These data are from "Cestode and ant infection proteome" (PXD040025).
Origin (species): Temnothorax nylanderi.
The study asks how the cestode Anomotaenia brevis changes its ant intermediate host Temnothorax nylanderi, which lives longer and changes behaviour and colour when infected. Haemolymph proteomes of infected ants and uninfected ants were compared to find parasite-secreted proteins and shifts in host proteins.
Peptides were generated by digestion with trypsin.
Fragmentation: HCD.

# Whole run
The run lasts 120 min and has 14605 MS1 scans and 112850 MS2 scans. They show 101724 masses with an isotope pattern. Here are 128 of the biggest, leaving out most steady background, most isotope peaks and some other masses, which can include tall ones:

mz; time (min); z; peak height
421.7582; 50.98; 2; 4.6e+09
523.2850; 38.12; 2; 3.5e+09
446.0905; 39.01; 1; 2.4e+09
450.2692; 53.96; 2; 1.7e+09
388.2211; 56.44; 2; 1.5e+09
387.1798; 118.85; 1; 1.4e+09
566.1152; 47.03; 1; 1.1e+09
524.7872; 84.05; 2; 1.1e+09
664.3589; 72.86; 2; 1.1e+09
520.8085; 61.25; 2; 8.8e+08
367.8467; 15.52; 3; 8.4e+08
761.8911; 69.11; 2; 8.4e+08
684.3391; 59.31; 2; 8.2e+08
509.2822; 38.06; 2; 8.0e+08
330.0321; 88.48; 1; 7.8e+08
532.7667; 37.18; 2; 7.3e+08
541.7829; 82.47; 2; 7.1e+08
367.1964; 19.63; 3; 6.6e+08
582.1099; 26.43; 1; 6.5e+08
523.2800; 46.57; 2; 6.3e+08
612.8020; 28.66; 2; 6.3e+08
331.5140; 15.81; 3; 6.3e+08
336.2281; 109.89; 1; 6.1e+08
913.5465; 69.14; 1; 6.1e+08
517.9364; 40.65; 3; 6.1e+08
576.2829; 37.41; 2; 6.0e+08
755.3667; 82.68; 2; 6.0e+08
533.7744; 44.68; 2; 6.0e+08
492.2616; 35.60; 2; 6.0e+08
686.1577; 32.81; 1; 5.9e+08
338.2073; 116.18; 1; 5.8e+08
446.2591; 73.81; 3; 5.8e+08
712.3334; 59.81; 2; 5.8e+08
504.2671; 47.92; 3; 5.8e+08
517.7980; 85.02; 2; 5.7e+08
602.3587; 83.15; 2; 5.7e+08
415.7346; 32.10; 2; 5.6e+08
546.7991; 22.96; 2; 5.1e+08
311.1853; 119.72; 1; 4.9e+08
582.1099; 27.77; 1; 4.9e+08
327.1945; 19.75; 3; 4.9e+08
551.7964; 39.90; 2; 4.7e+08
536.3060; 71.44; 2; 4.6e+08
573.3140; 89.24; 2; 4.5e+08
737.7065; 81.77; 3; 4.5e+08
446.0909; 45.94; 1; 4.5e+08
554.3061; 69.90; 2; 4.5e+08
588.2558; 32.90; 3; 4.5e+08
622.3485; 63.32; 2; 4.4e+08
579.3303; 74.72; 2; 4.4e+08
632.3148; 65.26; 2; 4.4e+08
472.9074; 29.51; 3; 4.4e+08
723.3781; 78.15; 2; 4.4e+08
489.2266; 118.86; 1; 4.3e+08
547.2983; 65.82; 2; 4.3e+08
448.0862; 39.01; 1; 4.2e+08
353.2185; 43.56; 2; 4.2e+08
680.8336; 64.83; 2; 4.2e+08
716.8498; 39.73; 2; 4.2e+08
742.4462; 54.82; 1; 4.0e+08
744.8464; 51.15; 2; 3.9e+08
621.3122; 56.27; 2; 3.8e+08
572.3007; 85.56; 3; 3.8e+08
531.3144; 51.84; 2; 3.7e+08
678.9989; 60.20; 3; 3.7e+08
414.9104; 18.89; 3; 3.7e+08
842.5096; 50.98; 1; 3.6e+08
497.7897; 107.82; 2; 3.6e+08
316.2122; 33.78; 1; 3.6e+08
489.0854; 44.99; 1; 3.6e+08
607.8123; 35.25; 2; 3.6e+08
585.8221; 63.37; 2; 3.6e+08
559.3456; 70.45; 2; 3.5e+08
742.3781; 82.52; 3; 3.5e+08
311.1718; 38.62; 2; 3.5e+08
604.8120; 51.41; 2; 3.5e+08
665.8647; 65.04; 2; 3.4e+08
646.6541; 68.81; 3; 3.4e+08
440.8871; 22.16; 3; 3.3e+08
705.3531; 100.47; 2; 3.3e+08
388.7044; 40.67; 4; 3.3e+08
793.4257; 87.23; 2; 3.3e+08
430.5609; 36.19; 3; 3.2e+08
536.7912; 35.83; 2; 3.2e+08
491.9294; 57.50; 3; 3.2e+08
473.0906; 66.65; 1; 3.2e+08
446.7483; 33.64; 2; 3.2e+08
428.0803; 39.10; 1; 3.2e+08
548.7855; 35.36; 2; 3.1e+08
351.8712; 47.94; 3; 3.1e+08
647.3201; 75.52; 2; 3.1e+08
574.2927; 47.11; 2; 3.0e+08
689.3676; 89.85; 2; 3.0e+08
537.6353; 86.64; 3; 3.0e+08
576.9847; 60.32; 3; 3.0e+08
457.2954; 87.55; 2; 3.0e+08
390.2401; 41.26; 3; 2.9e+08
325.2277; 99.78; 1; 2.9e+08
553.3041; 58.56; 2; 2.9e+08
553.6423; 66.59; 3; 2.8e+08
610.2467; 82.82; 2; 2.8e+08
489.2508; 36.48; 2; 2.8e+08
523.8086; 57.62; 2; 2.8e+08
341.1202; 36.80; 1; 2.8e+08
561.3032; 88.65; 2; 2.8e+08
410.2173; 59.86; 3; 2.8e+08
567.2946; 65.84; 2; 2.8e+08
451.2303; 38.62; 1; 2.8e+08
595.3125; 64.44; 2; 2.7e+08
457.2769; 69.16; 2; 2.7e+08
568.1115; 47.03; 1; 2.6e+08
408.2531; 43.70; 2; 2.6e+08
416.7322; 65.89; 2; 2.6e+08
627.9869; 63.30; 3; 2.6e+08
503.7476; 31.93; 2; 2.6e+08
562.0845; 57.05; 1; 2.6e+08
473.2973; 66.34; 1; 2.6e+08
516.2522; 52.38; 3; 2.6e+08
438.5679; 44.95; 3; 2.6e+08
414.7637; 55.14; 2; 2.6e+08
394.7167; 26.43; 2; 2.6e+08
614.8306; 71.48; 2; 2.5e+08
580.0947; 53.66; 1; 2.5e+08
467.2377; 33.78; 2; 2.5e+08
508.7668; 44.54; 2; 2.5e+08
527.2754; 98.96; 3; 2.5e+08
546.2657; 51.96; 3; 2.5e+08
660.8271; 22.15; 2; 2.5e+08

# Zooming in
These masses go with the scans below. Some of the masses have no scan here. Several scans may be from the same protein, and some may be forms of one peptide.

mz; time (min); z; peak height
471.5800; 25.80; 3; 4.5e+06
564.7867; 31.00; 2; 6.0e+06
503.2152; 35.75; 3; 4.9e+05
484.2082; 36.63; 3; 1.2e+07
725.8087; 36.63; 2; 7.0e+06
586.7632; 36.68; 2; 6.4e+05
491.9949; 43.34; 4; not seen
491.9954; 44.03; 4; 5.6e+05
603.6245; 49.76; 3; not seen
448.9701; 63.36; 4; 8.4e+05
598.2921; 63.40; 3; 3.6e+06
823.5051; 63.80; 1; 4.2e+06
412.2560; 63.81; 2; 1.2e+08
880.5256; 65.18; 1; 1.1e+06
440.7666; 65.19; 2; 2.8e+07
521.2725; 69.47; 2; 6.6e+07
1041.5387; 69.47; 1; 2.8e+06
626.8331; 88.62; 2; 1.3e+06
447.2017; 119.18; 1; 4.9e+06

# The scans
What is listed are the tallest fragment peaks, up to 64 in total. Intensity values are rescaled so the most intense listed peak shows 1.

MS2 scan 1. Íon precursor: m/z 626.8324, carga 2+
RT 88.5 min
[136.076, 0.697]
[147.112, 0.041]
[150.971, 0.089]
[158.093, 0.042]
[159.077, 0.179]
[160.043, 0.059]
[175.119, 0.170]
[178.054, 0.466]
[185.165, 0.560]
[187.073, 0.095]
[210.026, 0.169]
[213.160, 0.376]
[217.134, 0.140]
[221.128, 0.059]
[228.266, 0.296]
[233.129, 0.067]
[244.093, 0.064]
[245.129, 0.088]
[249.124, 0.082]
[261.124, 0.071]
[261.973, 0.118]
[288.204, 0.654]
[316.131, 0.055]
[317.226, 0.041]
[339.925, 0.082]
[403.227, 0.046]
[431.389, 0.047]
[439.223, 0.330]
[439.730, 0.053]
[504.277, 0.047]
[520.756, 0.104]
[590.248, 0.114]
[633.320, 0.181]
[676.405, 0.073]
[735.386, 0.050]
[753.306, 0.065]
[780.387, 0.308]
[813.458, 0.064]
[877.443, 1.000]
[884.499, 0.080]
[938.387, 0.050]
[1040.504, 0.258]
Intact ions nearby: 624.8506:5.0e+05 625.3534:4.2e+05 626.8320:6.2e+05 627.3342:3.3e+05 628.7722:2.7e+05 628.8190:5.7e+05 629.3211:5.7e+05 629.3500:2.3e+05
Matches: {"LVYPFETDIR": "99%"}
Fragment assignments: 877.443 [y_7] | 136.076 [Y immonium] | 288.204 [y_2] | 185.165 [a_2] | 213.160 [b_2] | 439.223 [y_7(2+)] | 780.387 [y_6] | 1040.504 [y_8] | 633.320 [y_5] | 175.119 [y_1] | 217.134 [int PF-CO] | 590.248 [int PFETD] | 520.756 [y_8(2+)] | 245.129 [int PF] | 261.124 [int YP] | 233.129 [int YP-CO] | 504.277 [y_4] | 403.227 [y_3] | 158.093 [y_1-NH3]

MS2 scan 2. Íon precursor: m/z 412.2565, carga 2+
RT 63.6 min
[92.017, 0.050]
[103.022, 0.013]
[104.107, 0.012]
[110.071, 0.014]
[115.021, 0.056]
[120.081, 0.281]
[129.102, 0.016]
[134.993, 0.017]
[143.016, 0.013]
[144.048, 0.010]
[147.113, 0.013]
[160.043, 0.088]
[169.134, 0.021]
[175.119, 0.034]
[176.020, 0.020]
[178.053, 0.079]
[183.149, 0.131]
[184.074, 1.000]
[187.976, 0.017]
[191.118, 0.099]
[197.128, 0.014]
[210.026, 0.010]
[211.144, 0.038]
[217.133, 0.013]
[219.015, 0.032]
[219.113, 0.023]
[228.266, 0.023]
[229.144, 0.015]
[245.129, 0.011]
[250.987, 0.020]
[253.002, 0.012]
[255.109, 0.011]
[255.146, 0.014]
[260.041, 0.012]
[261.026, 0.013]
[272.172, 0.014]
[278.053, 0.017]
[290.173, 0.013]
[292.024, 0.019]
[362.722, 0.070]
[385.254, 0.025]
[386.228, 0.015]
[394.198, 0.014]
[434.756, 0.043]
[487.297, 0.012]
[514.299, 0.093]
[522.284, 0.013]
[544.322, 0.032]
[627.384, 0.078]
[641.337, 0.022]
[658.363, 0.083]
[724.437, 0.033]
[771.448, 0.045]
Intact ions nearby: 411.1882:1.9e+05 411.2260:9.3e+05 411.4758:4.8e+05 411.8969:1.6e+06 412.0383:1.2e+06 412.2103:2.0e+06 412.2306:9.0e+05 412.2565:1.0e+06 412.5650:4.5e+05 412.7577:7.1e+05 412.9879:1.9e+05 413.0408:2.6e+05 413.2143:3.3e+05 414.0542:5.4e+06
Matches: {"VPIEIPR": "90%"}
Fragment assignments: 514.299 [y_4] | 627.384 [y_5] | 362.722 [y_6(2+)] | 175.119 [y_1] | 724.437 [y_6] | 385.254 [y_3] | 169.134 [a_2] | 197.128 [b_2] | 272.172 [y_2] | 255.146 [y_2-NH3]

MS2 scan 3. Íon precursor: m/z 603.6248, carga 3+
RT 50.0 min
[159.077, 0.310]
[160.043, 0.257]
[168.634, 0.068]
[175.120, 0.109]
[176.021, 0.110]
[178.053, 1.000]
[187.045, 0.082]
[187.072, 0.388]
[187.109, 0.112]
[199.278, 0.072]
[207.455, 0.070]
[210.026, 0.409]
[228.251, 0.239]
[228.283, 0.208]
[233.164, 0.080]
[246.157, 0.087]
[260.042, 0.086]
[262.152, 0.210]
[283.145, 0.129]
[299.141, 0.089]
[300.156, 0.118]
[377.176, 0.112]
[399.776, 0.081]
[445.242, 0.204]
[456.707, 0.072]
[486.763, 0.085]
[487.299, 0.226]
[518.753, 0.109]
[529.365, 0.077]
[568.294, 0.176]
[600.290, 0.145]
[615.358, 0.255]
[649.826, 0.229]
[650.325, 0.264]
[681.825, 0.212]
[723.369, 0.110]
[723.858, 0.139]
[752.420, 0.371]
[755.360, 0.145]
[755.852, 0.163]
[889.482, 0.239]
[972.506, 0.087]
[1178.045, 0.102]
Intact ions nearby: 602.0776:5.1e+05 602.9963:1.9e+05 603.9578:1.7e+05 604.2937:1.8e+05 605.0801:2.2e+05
Matches: {"GELFYYM(ox)HHQIQAR": "99%"}
Fragment assignments: 187.072 [b_2] | 752.420 [y_6] | 159.077 [a_2] | 650.325 [y_10-CH4SO(2+)+i] | 615.358 [y_5] | 889.482 [y_7] | 649.826 [y_10-CH4SO(2+)] | 487.299 [y_4] | 681.825 [y_10(2+)] | 445.242 [y_7(2+)] | 568.294 [y_9-CH4SO(2+)] | 600.290 [y_9(2+)] | 755.360 [y_11(2+)] | 300.156 [b_3] | 175.120 [y_1] | 246.157 [y_2]

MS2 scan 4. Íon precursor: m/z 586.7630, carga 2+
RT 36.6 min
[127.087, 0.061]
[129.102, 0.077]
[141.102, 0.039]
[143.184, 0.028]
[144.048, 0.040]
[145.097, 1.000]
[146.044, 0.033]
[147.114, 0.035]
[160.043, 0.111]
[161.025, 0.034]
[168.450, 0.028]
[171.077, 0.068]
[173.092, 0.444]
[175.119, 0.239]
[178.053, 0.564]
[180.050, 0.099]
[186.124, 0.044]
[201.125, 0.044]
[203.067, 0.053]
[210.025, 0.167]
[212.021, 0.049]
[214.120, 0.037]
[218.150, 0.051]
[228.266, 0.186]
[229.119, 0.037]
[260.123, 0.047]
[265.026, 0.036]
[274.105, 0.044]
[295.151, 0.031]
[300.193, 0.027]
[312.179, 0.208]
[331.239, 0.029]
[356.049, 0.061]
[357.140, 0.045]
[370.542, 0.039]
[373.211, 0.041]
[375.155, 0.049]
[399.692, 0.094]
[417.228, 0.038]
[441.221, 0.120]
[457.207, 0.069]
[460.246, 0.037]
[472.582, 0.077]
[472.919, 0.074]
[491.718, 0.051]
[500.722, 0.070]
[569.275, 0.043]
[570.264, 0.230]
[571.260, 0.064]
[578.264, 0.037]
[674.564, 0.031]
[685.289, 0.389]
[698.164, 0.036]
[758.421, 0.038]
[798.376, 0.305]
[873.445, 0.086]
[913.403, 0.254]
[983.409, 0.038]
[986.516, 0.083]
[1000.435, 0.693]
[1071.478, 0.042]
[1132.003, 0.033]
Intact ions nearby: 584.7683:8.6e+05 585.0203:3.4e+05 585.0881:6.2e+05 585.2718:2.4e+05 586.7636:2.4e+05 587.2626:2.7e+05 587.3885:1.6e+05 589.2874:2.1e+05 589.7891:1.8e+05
Matches: {"TASDLDEEHR": "99%"}
Fragment assignments: 145.097 [a_2] | 1000.435 [y_8] | 173.092 [b_2] | 685.289 [y_5] | 798.376 [y_6] | 913.403 [y_7] | 175.119 [y_1] | 570.264 [y_4] | 312.179 [y_2] | 441.221 [y_3] | 399.692 [y_6(2+)] | 500.722 [y_8(2+)] | 457.207 [y_7(2+)] | 203.067 [int SD] | 491.718 [y_8-H2O(2+)] | 375.155 [b_4] | 260.123 [b_3] | 357.140 [b_4-H2O] | 274.105 [int ASD] | 201.125 [int DL-CO] | 1071.478 [y_9] | 983.409 [y_8-NH3] | 229.119 [int DL] | 295.151 [y_2-NH3]

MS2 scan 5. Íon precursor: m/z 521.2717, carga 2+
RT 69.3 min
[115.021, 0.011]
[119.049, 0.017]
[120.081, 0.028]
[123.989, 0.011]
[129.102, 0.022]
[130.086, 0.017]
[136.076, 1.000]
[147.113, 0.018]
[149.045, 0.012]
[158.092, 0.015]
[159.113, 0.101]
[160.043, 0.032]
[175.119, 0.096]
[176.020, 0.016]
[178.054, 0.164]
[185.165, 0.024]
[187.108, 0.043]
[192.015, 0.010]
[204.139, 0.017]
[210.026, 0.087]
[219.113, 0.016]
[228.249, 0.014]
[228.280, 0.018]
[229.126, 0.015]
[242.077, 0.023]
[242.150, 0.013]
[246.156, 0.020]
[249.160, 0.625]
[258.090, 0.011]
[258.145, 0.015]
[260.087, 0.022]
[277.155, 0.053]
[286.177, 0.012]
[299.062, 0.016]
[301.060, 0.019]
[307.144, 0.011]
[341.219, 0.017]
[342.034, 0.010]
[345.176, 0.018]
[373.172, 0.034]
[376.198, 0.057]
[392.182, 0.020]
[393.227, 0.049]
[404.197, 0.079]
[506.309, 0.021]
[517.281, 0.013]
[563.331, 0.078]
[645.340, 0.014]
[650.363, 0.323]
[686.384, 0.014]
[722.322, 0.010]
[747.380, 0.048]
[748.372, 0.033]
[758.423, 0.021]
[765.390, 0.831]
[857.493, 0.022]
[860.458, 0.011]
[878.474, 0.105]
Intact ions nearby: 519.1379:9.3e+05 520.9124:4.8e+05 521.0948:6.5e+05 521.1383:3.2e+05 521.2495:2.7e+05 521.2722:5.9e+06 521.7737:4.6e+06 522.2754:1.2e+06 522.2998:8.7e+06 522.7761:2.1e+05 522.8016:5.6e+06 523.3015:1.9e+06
Matches: {"YIDSGIFAR": "99%"}
Fragment assignments: 136.076 [Y immonium] | 765.390 [y_7] | 249.160 [a_2] | 650.363 [y_6] | 878.474 [y_8] | 175.119 [y_1] | 563.331 [y_5] | 376.198 [y_3-NH3] | 277.155 [b_2] | 393.227 [y_3] | 747.380 [y_7-H2O] | 373.172 [int IDSG] | 120.081 [F immonium] | 242.077 [int DSG-H2O] | 260.087 [int DSG] | 506.309 [y_4] | 246.156 [y_2] | 392.182 [b_3] | 219.113 [int FA] | 258.145 [int SGI] | 158.092 [y_1-NH3] | 860.458 [y_8-H2O]

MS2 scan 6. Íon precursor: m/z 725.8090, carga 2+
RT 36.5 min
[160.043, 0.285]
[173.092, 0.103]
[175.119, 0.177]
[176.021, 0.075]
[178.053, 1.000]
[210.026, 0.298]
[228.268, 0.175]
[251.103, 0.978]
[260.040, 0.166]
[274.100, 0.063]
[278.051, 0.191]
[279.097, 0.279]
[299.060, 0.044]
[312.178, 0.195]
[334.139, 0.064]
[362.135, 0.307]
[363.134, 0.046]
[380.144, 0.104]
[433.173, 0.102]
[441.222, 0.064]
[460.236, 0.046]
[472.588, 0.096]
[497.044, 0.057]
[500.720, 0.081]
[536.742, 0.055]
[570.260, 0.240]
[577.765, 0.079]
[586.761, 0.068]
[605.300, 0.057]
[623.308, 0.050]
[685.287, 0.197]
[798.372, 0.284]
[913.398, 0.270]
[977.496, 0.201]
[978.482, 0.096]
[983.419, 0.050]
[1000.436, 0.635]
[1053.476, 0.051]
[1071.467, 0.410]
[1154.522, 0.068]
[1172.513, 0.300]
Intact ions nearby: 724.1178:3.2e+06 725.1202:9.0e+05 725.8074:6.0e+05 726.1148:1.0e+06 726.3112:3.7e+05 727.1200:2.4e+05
Against scan 4, this peptide measures about 278.09 Da heavier. The peaks in common include that scan's y_3, y_4, y_5, y_6, y_7, y_8, y_8(2+) and y_9.
Matches: {"DYTASDLDEEHR": "99%"}
Fragment assignments: 251.103 [a_2] | 1000.436 [y_8] | 1071.467 [y_9] | 362.135 [b_3-H2O] | 1172.513 [y_10] | 798.372 [y_6] | 279.097 [b_2] | 913.398 [y_7] | 570.260 [y_4] | 685.287 [y_5] | 312.178 [y_2] | 175.119 [y_1] | 380.144 [b_3] | 173.092 [int TA] | 433.173 [b_4-H2O] | 500.720 [y_8(2+)] | 586.761 [y_10(2+)] | 441.222 [y_3] | 274.100 [int ASD]

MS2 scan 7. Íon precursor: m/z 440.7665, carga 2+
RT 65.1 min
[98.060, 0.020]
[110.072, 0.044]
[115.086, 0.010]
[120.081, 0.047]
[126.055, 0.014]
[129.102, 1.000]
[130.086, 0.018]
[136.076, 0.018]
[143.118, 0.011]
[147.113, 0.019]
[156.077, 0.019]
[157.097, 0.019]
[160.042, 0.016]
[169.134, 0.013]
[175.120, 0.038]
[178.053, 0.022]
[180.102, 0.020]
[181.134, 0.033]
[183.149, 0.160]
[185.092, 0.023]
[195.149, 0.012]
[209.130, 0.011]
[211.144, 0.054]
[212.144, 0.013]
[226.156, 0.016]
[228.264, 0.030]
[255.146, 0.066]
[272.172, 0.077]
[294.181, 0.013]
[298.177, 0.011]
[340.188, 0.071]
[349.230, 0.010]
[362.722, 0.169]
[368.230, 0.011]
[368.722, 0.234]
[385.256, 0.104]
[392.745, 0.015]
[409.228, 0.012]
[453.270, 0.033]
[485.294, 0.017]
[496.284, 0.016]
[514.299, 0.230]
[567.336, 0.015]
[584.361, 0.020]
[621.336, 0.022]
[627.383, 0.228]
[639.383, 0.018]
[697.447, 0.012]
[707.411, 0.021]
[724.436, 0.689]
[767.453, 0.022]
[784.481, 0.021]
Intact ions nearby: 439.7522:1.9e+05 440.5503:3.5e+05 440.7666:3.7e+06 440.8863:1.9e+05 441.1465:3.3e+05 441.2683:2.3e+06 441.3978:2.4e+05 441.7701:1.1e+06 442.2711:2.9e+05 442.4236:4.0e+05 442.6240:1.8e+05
Against scan 2, this peptide measures about 57.02 Da heavier. Shared peaks include that scan's y_1, y_2, y_3, y_4, y_5, y_6 and y_6(2+).
Matches: {"(cam)-VPIEIPR": "90%"}
Fragment assignments: 129.102 [a_1] | 724.436 [y_6] | 514.299 [y_4] | 627.383 [y_5] | 362.722 [y_6(2+)] | 183.149 [int PI-CO] | 385.256 [y_3] | 272.172 [y_2] | 340.188 [int PIE] | 255.146 [y_2-NH3] | 211.144 [int PI] | 175.120 [y_1] | 453.270 [int PIEI] | 707.411 [y_6-NH3] | 157.097 [b_1] | 226.156 [a_2] | 368.230 [y_3-NH3]

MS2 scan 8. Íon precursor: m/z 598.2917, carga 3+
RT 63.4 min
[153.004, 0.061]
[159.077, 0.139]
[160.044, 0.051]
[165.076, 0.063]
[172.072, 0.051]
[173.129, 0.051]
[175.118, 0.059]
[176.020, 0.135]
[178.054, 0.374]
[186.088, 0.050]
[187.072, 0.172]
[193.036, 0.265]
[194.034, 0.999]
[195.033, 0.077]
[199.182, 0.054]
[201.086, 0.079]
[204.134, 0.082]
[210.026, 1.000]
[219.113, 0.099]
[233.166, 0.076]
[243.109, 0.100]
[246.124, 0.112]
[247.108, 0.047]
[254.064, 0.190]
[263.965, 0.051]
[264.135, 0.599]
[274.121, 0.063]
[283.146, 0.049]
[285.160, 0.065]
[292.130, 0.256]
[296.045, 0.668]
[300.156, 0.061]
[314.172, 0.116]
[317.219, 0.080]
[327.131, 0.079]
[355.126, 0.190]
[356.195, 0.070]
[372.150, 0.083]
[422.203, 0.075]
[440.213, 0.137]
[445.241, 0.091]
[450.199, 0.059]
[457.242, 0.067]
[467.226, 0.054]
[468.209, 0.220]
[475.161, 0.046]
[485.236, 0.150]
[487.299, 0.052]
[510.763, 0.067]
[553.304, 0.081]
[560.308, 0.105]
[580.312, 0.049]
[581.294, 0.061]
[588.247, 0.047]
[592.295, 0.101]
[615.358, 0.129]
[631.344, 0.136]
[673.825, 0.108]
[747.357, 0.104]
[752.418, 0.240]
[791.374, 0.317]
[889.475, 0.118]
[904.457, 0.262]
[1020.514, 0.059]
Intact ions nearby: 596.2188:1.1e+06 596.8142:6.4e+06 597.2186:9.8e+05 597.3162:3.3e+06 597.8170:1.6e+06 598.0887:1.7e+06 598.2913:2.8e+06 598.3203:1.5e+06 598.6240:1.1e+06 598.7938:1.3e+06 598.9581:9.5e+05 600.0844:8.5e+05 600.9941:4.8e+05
Compared with scan 3, the neutral mass is about 16.00 Da lighter. Shared peaks include scan 3's b_2, b_3, y_1, y_4, y_5, y_6, y_7 and y_7(2+). Shifted by that mass, divided by the ion's charge: scan 3's y_9(2+) to 592.295, y_10(2+) to 673.825, y_11(2+) to 747.357.
Matches: {"GELFYYMHHQIQAR": "99%"}
Fragment assignments: 752.418 [y_6] | 187.072 [b_2] | 159.077 [a_2] | 615.358 [y_5] | 889.475 [y_7] | 673.825 [y_10(2+)] | 747.357 [y_11(2+)] | 592.295 [y_9(2+)] | 445.241 [y_7(2+)] | 510.763 [y_8(2+)] | 300.156 [b_3] | 175.118 [y_1] | 1020.514 [y_8] | 487.299 [y_4]

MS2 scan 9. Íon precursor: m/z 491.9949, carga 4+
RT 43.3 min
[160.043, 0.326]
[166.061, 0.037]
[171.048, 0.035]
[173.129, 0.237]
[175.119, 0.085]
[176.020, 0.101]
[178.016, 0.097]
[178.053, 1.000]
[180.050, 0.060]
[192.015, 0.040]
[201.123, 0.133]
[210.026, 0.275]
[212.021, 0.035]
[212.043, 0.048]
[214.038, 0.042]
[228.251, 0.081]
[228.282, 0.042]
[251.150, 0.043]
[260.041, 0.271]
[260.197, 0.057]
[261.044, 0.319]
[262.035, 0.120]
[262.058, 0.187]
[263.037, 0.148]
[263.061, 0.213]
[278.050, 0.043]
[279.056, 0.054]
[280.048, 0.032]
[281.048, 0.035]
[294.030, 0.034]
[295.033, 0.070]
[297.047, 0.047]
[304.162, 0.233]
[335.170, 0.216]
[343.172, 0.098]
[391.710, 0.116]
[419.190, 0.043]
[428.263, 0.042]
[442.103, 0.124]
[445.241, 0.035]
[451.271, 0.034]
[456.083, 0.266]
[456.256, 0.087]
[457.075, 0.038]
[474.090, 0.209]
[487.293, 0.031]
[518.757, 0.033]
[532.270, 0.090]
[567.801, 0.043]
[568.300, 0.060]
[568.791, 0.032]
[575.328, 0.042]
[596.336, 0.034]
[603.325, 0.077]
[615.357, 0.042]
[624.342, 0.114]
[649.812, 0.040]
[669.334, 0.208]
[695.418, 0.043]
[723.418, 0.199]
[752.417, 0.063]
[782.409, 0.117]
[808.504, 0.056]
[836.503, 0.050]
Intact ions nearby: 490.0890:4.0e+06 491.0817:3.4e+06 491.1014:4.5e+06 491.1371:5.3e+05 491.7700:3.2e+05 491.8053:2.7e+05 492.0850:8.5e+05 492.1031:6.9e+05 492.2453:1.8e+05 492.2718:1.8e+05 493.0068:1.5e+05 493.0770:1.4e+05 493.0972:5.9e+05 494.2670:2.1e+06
Compared with scan 3, the neutral mass is about 156.10 Da heavier. The peaks in common include that scan's y_1, y_5, y_6 and y_7(2+). Moved by the same mass: that scan's b_2 to 343.172 (b_3 here), b_3 to 456.256 (b_4 here).
Matches: {"RGELFYYM(ox)HHQIQAR": "90%"}
Fragment assignments: 343.172 [b_3] | 456.256 [b_4] | 175.119 [y_1] | 603.325 [b_5] | 752.417 [y_6] | 428.263 [a_4] | 615.357 [y_5] | 575.328 [a_5] | 445.241 [y_7(2+)] | 518.757 [y_8(2+)]

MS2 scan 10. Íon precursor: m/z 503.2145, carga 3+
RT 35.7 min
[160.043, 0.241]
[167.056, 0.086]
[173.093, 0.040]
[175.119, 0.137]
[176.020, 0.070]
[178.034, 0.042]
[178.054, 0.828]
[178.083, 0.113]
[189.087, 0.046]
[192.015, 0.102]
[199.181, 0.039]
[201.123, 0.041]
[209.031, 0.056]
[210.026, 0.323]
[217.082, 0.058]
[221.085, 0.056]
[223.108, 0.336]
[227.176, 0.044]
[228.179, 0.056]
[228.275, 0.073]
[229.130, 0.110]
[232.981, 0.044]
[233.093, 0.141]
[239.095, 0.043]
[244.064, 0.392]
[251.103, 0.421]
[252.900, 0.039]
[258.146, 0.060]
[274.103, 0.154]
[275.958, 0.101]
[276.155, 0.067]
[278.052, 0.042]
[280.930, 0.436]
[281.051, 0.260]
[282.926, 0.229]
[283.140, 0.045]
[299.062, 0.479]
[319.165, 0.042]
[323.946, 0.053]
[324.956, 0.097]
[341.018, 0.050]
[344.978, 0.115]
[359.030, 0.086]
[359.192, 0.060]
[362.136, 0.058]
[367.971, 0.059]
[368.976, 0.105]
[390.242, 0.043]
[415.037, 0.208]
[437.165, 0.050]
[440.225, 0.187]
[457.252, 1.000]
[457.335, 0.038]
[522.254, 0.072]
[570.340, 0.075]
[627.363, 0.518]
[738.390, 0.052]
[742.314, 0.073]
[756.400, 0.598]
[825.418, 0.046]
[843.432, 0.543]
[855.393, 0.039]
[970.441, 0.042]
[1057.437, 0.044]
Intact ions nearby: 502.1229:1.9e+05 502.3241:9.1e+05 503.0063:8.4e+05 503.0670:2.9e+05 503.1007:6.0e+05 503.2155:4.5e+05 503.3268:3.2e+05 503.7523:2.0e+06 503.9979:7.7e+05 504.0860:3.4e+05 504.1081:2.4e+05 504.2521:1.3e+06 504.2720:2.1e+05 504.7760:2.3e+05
Matches: {"DYTASDLDEEH(cam)R": "25%", "DYTASDLDEE(cam)HR": "5%", "DYTASDLDE(cam)EHR": "5%"}
Fragment assignments under the best match: 251.103 [a_2] | 175.119 [y_1] | 742.314 [y_5] | 362.136 [b_3-H2O] | 1057.437 [y_8] | 970.441 [y_7] | 855.393 [y_6]

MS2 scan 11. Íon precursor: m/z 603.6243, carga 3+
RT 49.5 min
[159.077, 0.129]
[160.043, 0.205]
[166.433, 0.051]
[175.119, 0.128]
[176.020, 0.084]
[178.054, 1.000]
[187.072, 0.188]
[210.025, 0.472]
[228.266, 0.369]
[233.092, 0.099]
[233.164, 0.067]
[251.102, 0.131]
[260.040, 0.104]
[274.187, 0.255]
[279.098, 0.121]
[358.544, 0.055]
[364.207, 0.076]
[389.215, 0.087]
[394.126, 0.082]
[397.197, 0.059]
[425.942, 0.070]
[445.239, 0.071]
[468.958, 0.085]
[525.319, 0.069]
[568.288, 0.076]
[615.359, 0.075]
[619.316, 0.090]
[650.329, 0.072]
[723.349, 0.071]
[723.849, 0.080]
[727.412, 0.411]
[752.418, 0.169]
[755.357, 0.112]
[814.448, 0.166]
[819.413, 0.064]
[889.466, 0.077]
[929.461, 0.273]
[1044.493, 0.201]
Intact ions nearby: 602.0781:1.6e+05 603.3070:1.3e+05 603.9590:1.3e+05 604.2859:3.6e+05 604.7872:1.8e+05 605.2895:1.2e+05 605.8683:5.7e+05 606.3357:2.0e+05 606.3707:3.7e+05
The same precursor as scan 3. The peaks in common include that scan's b_2, y_1, y_5, y_6, y_7, y_7(2+) and y_11(2+).
Matches: {"GELFYYM(ox)HHQIQAR": "90%"}
Fragment assignments: 187.072 [b_2] | 752.418 [y_6] | 159.077 [a_2] | 175.119 [y_1] | 755.357 [y_11(2+)] | 889.466 [y_7] | 615.359 [y_5] | 445.239 [y_7(2+)]
Probably mixed in: YDDSPQLDVR [z=2] - 274.187 [y_2] | 279.098 [b_2] | 389.215 [y_3] | 394.126 [b_3] | 727.412 [y_6] | 814.448 [y_7] | 1044.493 [y_9]

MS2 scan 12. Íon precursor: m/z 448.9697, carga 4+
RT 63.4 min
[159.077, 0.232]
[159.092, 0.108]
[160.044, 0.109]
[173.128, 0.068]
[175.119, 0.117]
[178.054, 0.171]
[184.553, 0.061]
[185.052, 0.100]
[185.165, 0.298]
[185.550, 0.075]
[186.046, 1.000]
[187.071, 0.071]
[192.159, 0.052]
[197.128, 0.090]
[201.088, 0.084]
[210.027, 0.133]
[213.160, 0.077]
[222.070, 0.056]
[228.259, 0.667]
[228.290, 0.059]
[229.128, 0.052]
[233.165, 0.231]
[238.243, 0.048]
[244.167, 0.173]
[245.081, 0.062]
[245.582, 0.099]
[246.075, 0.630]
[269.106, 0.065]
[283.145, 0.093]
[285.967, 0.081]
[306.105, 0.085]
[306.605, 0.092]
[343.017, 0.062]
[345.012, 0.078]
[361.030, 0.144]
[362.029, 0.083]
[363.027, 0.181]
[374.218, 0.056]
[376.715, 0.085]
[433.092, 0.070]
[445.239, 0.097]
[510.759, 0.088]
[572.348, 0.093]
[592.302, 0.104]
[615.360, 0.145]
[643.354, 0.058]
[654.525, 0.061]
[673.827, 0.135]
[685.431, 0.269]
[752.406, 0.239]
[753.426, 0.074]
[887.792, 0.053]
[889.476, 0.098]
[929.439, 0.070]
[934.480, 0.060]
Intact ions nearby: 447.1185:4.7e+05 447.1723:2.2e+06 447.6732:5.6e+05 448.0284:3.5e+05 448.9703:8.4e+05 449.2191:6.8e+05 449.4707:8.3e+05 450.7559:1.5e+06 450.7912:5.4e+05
The same neutral mass as scan 8, at another charge and at about the same time. Shared peaks include that scan's y_1, y_5, y_6, y_7, y_7(2+), y_8(2+), y_9(2+) and y_10(2+).
Matches: {"GELFYYMHHQIQAR": "99%"}
Fragment assignments: 752.406 [y_6] | 159.077 [a_2] | 615.360 [y_5] | 673.827 [y_10(2+)] | 175.119 [y_1] | 592.302 [y_9(2+)] | 889.476 [y_7] | 445.239 [y_7(2+)] | 510.759 [y_8(2+)] | 376.715 [y_6(2+)] | 187.071 [b_2] | 374.218 [y_3] | 229.128 [y_2-NH3]

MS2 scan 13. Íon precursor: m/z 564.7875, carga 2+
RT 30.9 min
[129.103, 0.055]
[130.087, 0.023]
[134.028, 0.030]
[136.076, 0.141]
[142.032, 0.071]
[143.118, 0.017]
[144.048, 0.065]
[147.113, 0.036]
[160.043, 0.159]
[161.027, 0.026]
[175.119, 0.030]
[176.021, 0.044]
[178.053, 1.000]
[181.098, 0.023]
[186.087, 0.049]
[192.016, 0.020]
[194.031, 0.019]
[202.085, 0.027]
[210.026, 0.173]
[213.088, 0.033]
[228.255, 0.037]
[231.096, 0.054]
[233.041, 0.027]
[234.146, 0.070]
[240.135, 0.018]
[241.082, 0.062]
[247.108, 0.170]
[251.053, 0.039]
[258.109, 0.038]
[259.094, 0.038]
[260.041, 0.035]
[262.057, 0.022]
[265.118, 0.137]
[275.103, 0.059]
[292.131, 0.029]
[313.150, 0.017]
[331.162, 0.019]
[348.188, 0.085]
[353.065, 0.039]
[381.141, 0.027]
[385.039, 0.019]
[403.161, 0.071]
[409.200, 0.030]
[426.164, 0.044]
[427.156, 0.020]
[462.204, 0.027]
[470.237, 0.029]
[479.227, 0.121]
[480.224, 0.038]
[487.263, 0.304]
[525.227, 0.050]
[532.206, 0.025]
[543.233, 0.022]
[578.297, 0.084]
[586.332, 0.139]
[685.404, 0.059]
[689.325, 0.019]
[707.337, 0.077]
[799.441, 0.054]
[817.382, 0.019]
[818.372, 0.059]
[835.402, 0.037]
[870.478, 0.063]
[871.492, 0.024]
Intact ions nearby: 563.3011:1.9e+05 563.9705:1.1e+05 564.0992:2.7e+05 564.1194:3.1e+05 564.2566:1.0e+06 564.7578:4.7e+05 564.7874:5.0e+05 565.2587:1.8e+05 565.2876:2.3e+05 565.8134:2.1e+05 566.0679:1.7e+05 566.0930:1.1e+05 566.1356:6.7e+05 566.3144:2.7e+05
Matches: {"EEANVVPAGSR": "99%"}
Fragment assignments: 487.263 [y_5] | 586.332 [y_6] | 870.478 [y_9] | 241.082 [b_2-H2O] | 685.404 [y_7] | 231.096 [a_2] | 799.441 [y_8] | 525.227 [b_5-H2O] | 426.164 [b_4-H2O] | 259.094 [b_2] | 175.119 [y_1] | 470.237 [y_5-NH3] | 543.233 [b_5] | 313.150 [int PAGS]
Probably mixed in: EYQEVMNSK [z=2] - 147.113 [y_1] | 234.146 [y_2] | 348.188 [y_3] | 479.227 [y_4] | 578.297 [y_5] | 707.337 [y_6] | 835.402 [y_7]

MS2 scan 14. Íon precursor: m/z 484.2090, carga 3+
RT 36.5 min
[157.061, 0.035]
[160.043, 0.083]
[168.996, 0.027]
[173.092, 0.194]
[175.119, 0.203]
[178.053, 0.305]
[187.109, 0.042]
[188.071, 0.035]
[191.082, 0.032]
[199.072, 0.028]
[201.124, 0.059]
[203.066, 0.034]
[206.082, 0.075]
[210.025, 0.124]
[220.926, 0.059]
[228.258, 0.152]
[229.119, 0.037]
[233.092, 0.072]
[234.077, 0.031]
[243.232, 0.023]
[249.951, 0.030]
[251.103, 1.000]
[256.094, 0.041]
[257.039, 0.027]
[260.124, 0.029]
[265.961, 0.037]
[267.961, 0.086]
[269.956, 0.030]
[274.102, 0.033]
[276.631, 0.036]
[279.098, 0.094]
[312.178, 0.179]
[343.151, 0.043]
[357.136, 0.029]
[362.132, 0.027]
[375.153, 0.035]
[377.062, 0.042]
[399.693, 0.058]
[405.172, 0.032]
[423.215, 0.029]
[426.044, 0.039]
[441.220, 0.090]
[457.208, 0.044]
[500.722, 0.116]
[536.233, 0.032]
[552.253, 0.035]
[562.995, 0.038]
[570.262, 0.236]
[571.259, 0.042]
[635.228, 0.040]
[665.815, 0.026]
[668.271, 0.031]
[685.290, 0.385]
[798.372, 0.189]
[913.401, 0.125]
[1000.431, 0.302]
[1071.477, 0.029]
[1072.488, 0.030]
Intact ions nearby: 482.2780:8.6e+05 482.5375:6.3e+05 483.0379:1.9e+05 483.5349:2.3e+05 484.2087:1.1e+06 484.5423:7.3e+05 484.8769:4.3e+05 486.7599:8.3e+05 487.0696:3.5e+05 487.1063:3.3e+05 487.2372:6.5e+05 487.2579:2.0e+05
The same neutral mass as scan 6, in a different charge state and at about the same time. Recurring here: scan 6's y_3, y_4, y_5, y_6, y_7, y_8, y_8(2+) and y_9.
Matches: {"DYTASDLDEEHR": "99%"}
Fragment assignments: 251.103 [a_2] | 685.290 [y_5] | 1000.431 [y_8] | 570.262 [y_4] | 175.119 [y_1] | 173.092 [int TA] | 798.372 [y_6] | 312.178 [y_2] | 913.401 [y_7] | 500.722 [y_8(2+)] | 279.098 [b_2] | 441.220 [y_3] | 201.124 [int DL-CO] | 399.693 [y_6(2+)] | 457.208 [y_7(2+)] | 343.151 [y_5(2+)] | 256.094 [int ASD-H2O] | 635.228 [b_6-H2O] | 229.119 [int DL] | 276.631 [y_4-H2O(2+)] | 552.253 [y_4-H2O] | 375.153 [int TASD] | 203.066 [int SD] | 274.102 [int ASD] | 536.233 [y_9(2+)] | 668.271 [y_5-NH3] | 1072.488 [y_9+i] | 423.215 [y_3-H2O] | 260.124 [int TAS] | 1071.477 [y_9] | 362.132 [b_3-H2O]

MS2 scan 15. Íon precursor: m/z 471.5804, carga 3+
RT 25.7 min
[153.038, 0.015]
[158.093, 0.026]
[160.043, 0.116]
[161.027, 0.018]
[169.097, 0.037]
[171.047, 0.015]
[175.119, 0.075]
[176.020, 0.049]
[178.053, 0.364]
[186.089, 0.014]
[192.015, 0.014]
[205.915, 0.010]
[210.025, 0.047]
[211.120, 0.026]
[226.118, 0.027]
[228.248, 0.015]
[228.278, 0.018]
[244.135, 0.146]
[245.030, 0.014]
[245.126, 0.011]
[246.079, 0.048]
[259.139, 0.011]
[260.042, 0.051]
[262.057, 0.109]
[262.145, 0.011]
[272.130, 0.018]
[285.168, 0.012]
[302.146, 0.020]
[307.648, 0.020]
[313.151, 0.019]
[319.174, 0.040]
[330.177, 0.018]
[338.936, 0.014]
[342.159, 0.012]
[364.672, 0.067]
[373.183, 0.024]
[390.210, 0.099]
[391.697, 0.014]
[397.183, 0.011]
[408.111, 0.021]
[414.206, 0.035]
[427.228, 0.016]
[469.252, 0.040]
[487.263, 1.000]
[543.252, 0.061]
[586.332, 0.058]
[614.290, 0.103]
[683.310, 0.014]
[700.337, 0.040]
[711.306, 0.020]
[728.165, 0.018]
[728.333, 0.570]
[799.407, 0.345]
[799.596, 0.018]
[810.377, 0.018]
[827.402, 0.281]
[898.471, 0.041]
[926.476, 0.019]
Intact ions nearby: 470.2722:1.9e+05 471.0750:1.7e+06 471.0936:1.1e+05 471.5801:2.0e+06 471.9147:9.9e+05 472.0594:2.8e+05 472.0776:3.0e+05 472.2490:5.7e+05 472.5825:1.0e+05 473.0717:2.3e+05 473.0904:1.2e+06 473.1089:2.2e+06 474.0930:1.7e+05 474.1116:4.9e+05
Relative to scan 13, this peptide measures about 284.16 Da heavier. Shared peaks include scan 13's y_1, y_5 and y_6. Shifted by that mass: scan 13's b_2 to 543.252 (b_4 here), b_5 to 827.402 (b_7 here).
Matches: {"(cam)-AREEANVVPAGSR": "65%"}
Fragment assignments: 487.263 [y_5] | 728.333 [b_6] | 799.407 [a_7] | 827.402 [b_7] | 244.135 [y_5(2+)] | 614.290 [b_5] | 390.210 [y_4] | 175.119 [y_1] | 364.672 [b_6(2+)] | 543.252 [b_4] | 586.332 [y_6] | 898.471 [a_8] | 700.337 [a_6] | 469.252 [y_5-H2O] | 319.174 [y_3] | 169.097 [int PA] | 414.206 [b_3] | 226.118 [int PAG] | 158.093 [y_1-NH3] | 373.183 [y_4-NH3] | 711.306 [b_6-NH3] | 302.146 [y_3-NH3] | 307.648 [b_5(2+)] | 313.151 [int PAGS] | 926.476 [b_8] | 810.377 [b_7-NH3] | 272.130 [b_4(2+)] | 427.228 [y_9-NH3(2+)] | 186.089 [int AN] | 285.168 [b_2] | 397.183 [b_3-NH3] | 245.126 [y_2-NH3]

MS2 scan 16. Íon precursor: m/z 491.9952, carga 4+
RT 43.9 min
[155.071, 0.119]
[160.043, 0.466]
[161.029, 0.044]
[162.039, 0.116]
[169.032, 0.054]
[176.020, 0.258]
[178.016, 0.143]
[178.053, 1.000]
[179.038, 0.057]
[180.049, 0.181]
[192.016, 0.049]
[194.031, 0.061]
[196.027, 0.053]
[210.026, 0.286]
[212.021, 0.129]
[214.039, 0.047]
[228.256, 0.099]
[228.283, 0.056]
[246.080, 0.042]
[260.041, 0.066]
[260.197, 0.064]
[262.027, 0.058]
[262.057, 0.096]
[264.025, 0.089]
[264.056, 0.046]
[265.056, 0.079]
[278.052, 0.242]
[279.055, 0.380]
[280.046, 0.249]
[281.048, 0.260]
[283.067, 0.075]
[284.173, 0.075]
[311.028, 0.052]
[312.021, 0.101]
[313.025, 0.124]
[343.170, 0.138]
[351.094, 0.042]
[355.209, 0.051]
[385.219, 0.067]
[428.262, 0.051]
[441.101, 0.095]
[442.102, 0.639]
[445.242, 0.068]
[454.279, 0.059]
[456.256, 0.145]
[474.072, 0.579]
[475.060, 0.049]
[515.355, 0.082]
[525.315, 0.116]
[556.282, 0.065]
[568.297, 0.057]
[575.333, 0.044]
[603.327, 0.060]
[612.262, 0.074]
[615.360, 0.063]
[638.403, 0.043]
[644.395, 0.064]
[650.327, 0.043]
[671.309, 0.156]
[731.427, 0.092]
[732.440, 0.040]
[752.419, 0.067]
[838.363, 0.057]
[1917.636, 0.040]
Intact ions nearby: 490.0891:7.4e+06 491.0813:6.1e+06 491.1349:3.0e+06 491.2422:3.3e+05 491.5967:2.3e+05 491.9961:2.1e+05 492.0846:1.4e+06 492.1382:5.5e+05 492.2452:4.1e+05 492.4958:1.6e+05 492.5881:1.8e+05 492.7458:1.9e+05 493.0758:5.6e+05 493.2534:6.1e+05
Same precursor as scan 9. Shared peaks include scan 9's b_3, b_4, b_5, y_5, y_6 and y_7(2+).
Matches: {"RGELFYYM(ox)HHQIQAR": "90%"}
Fragment assignments: 456.256 [b_4] | 343.170 [b_3] | 445.242 [y_7(2+)] | 752.419 [y_6] | 615.360 [y_5] | 603.327 [b_5] | 428.262 [a_4] | 575.333 [a_5]

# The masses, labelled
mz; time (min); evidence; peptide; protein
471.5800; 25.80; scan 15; (cam)-AREEANVVPAGSR (uncertain); Phenoloxidase subunit A3 (A0A4S2KZU4), if the peptide is right
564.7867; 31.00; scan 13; EEANVVPAGSR; Phenoloxidase subunit A3 (A0A4S2KZU4)
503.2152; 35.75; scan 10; DYTASDLDEEH(cam)R (only a guess); Phenoloxidase subunit A3 (A0A4S2KZU4), if the peptide is right
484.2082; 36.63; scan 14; DYTASDLDEEHR; Phenoloxidase subunit A3 (A0A4S2KZU4)
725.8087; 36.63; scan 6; DYTASDLDEEHR; Phenoloxidase subunit A3 (A0A4S2KZU4)
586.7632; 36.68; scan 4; TASDLDEEHR; Phenoloxidase subunit A3 (A0A4S2KZU4)
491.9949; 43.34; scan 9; RGELFYYM(ox)HHQIQAR; Phenoloxidase subunit A3 (A0A4S2KZU4)
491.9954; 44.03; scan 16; RGELFYYM(ox)HHQIQAR; Phenoloxidase subunit A3 (A0A4S2KZU4)
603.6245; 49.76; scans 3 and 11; GELFYYM(ox)HHQIQAR; Phenoloxidase subunit A3 (A0A4S2KZU4)
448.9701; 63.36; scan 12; GELFYYMHHQIQAR; Phenoloxidase subunit A3 (A0A4S2KZU4)
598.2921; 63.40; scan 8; GELFYYMHHQIQAR; Phenoloxidase subunit A3 (A0A4S2KZU4)
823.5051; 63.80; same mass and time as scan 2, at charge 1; VPIEIPR; Phenoloxidase subunit A3 (A0A4S2KZU4)
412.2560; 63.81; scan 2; VPIEIPR; Phenoloxidase subunit A3 (A0A4S2KZU4)
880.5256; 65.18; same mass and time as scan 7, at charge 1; (cam)-VPIEIPR; Phenoloxidase subunit A3 (A0A4S2KZU4)
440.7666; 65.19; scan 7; (cam)-VPIEIPR; Phenoloxidase subunit A3 (A0A4S2KZU4)
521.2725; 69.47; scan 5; YIDSGIFAR; Phenoloxidase subunit A3 (A0A4S2KZU4)
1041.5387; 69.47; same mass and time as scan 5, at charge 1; YIDSGIFAR; Phenoloxidase subunit A3 (A0A4S2KZU4)
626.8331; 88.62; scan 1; LVYPFETDIR; Phenoloxidase subunit A3 (A0A4S2KZU4)
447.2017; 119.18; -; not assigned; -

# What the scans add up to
- Scans 1, 2, 3, 4, 5, 6, 7, 8, 9, 11, 12, 13, 14 and 16: 8 peptides of Phenoloxidase subunit A3 (DBV15_08372, A0A4S2KZU4, Temnothorax longispinosus). These scans cover residues 502-510, 513-542, 561-570 and 577-591 of its 1041 residues. Scans 10 and 15 may belong here too.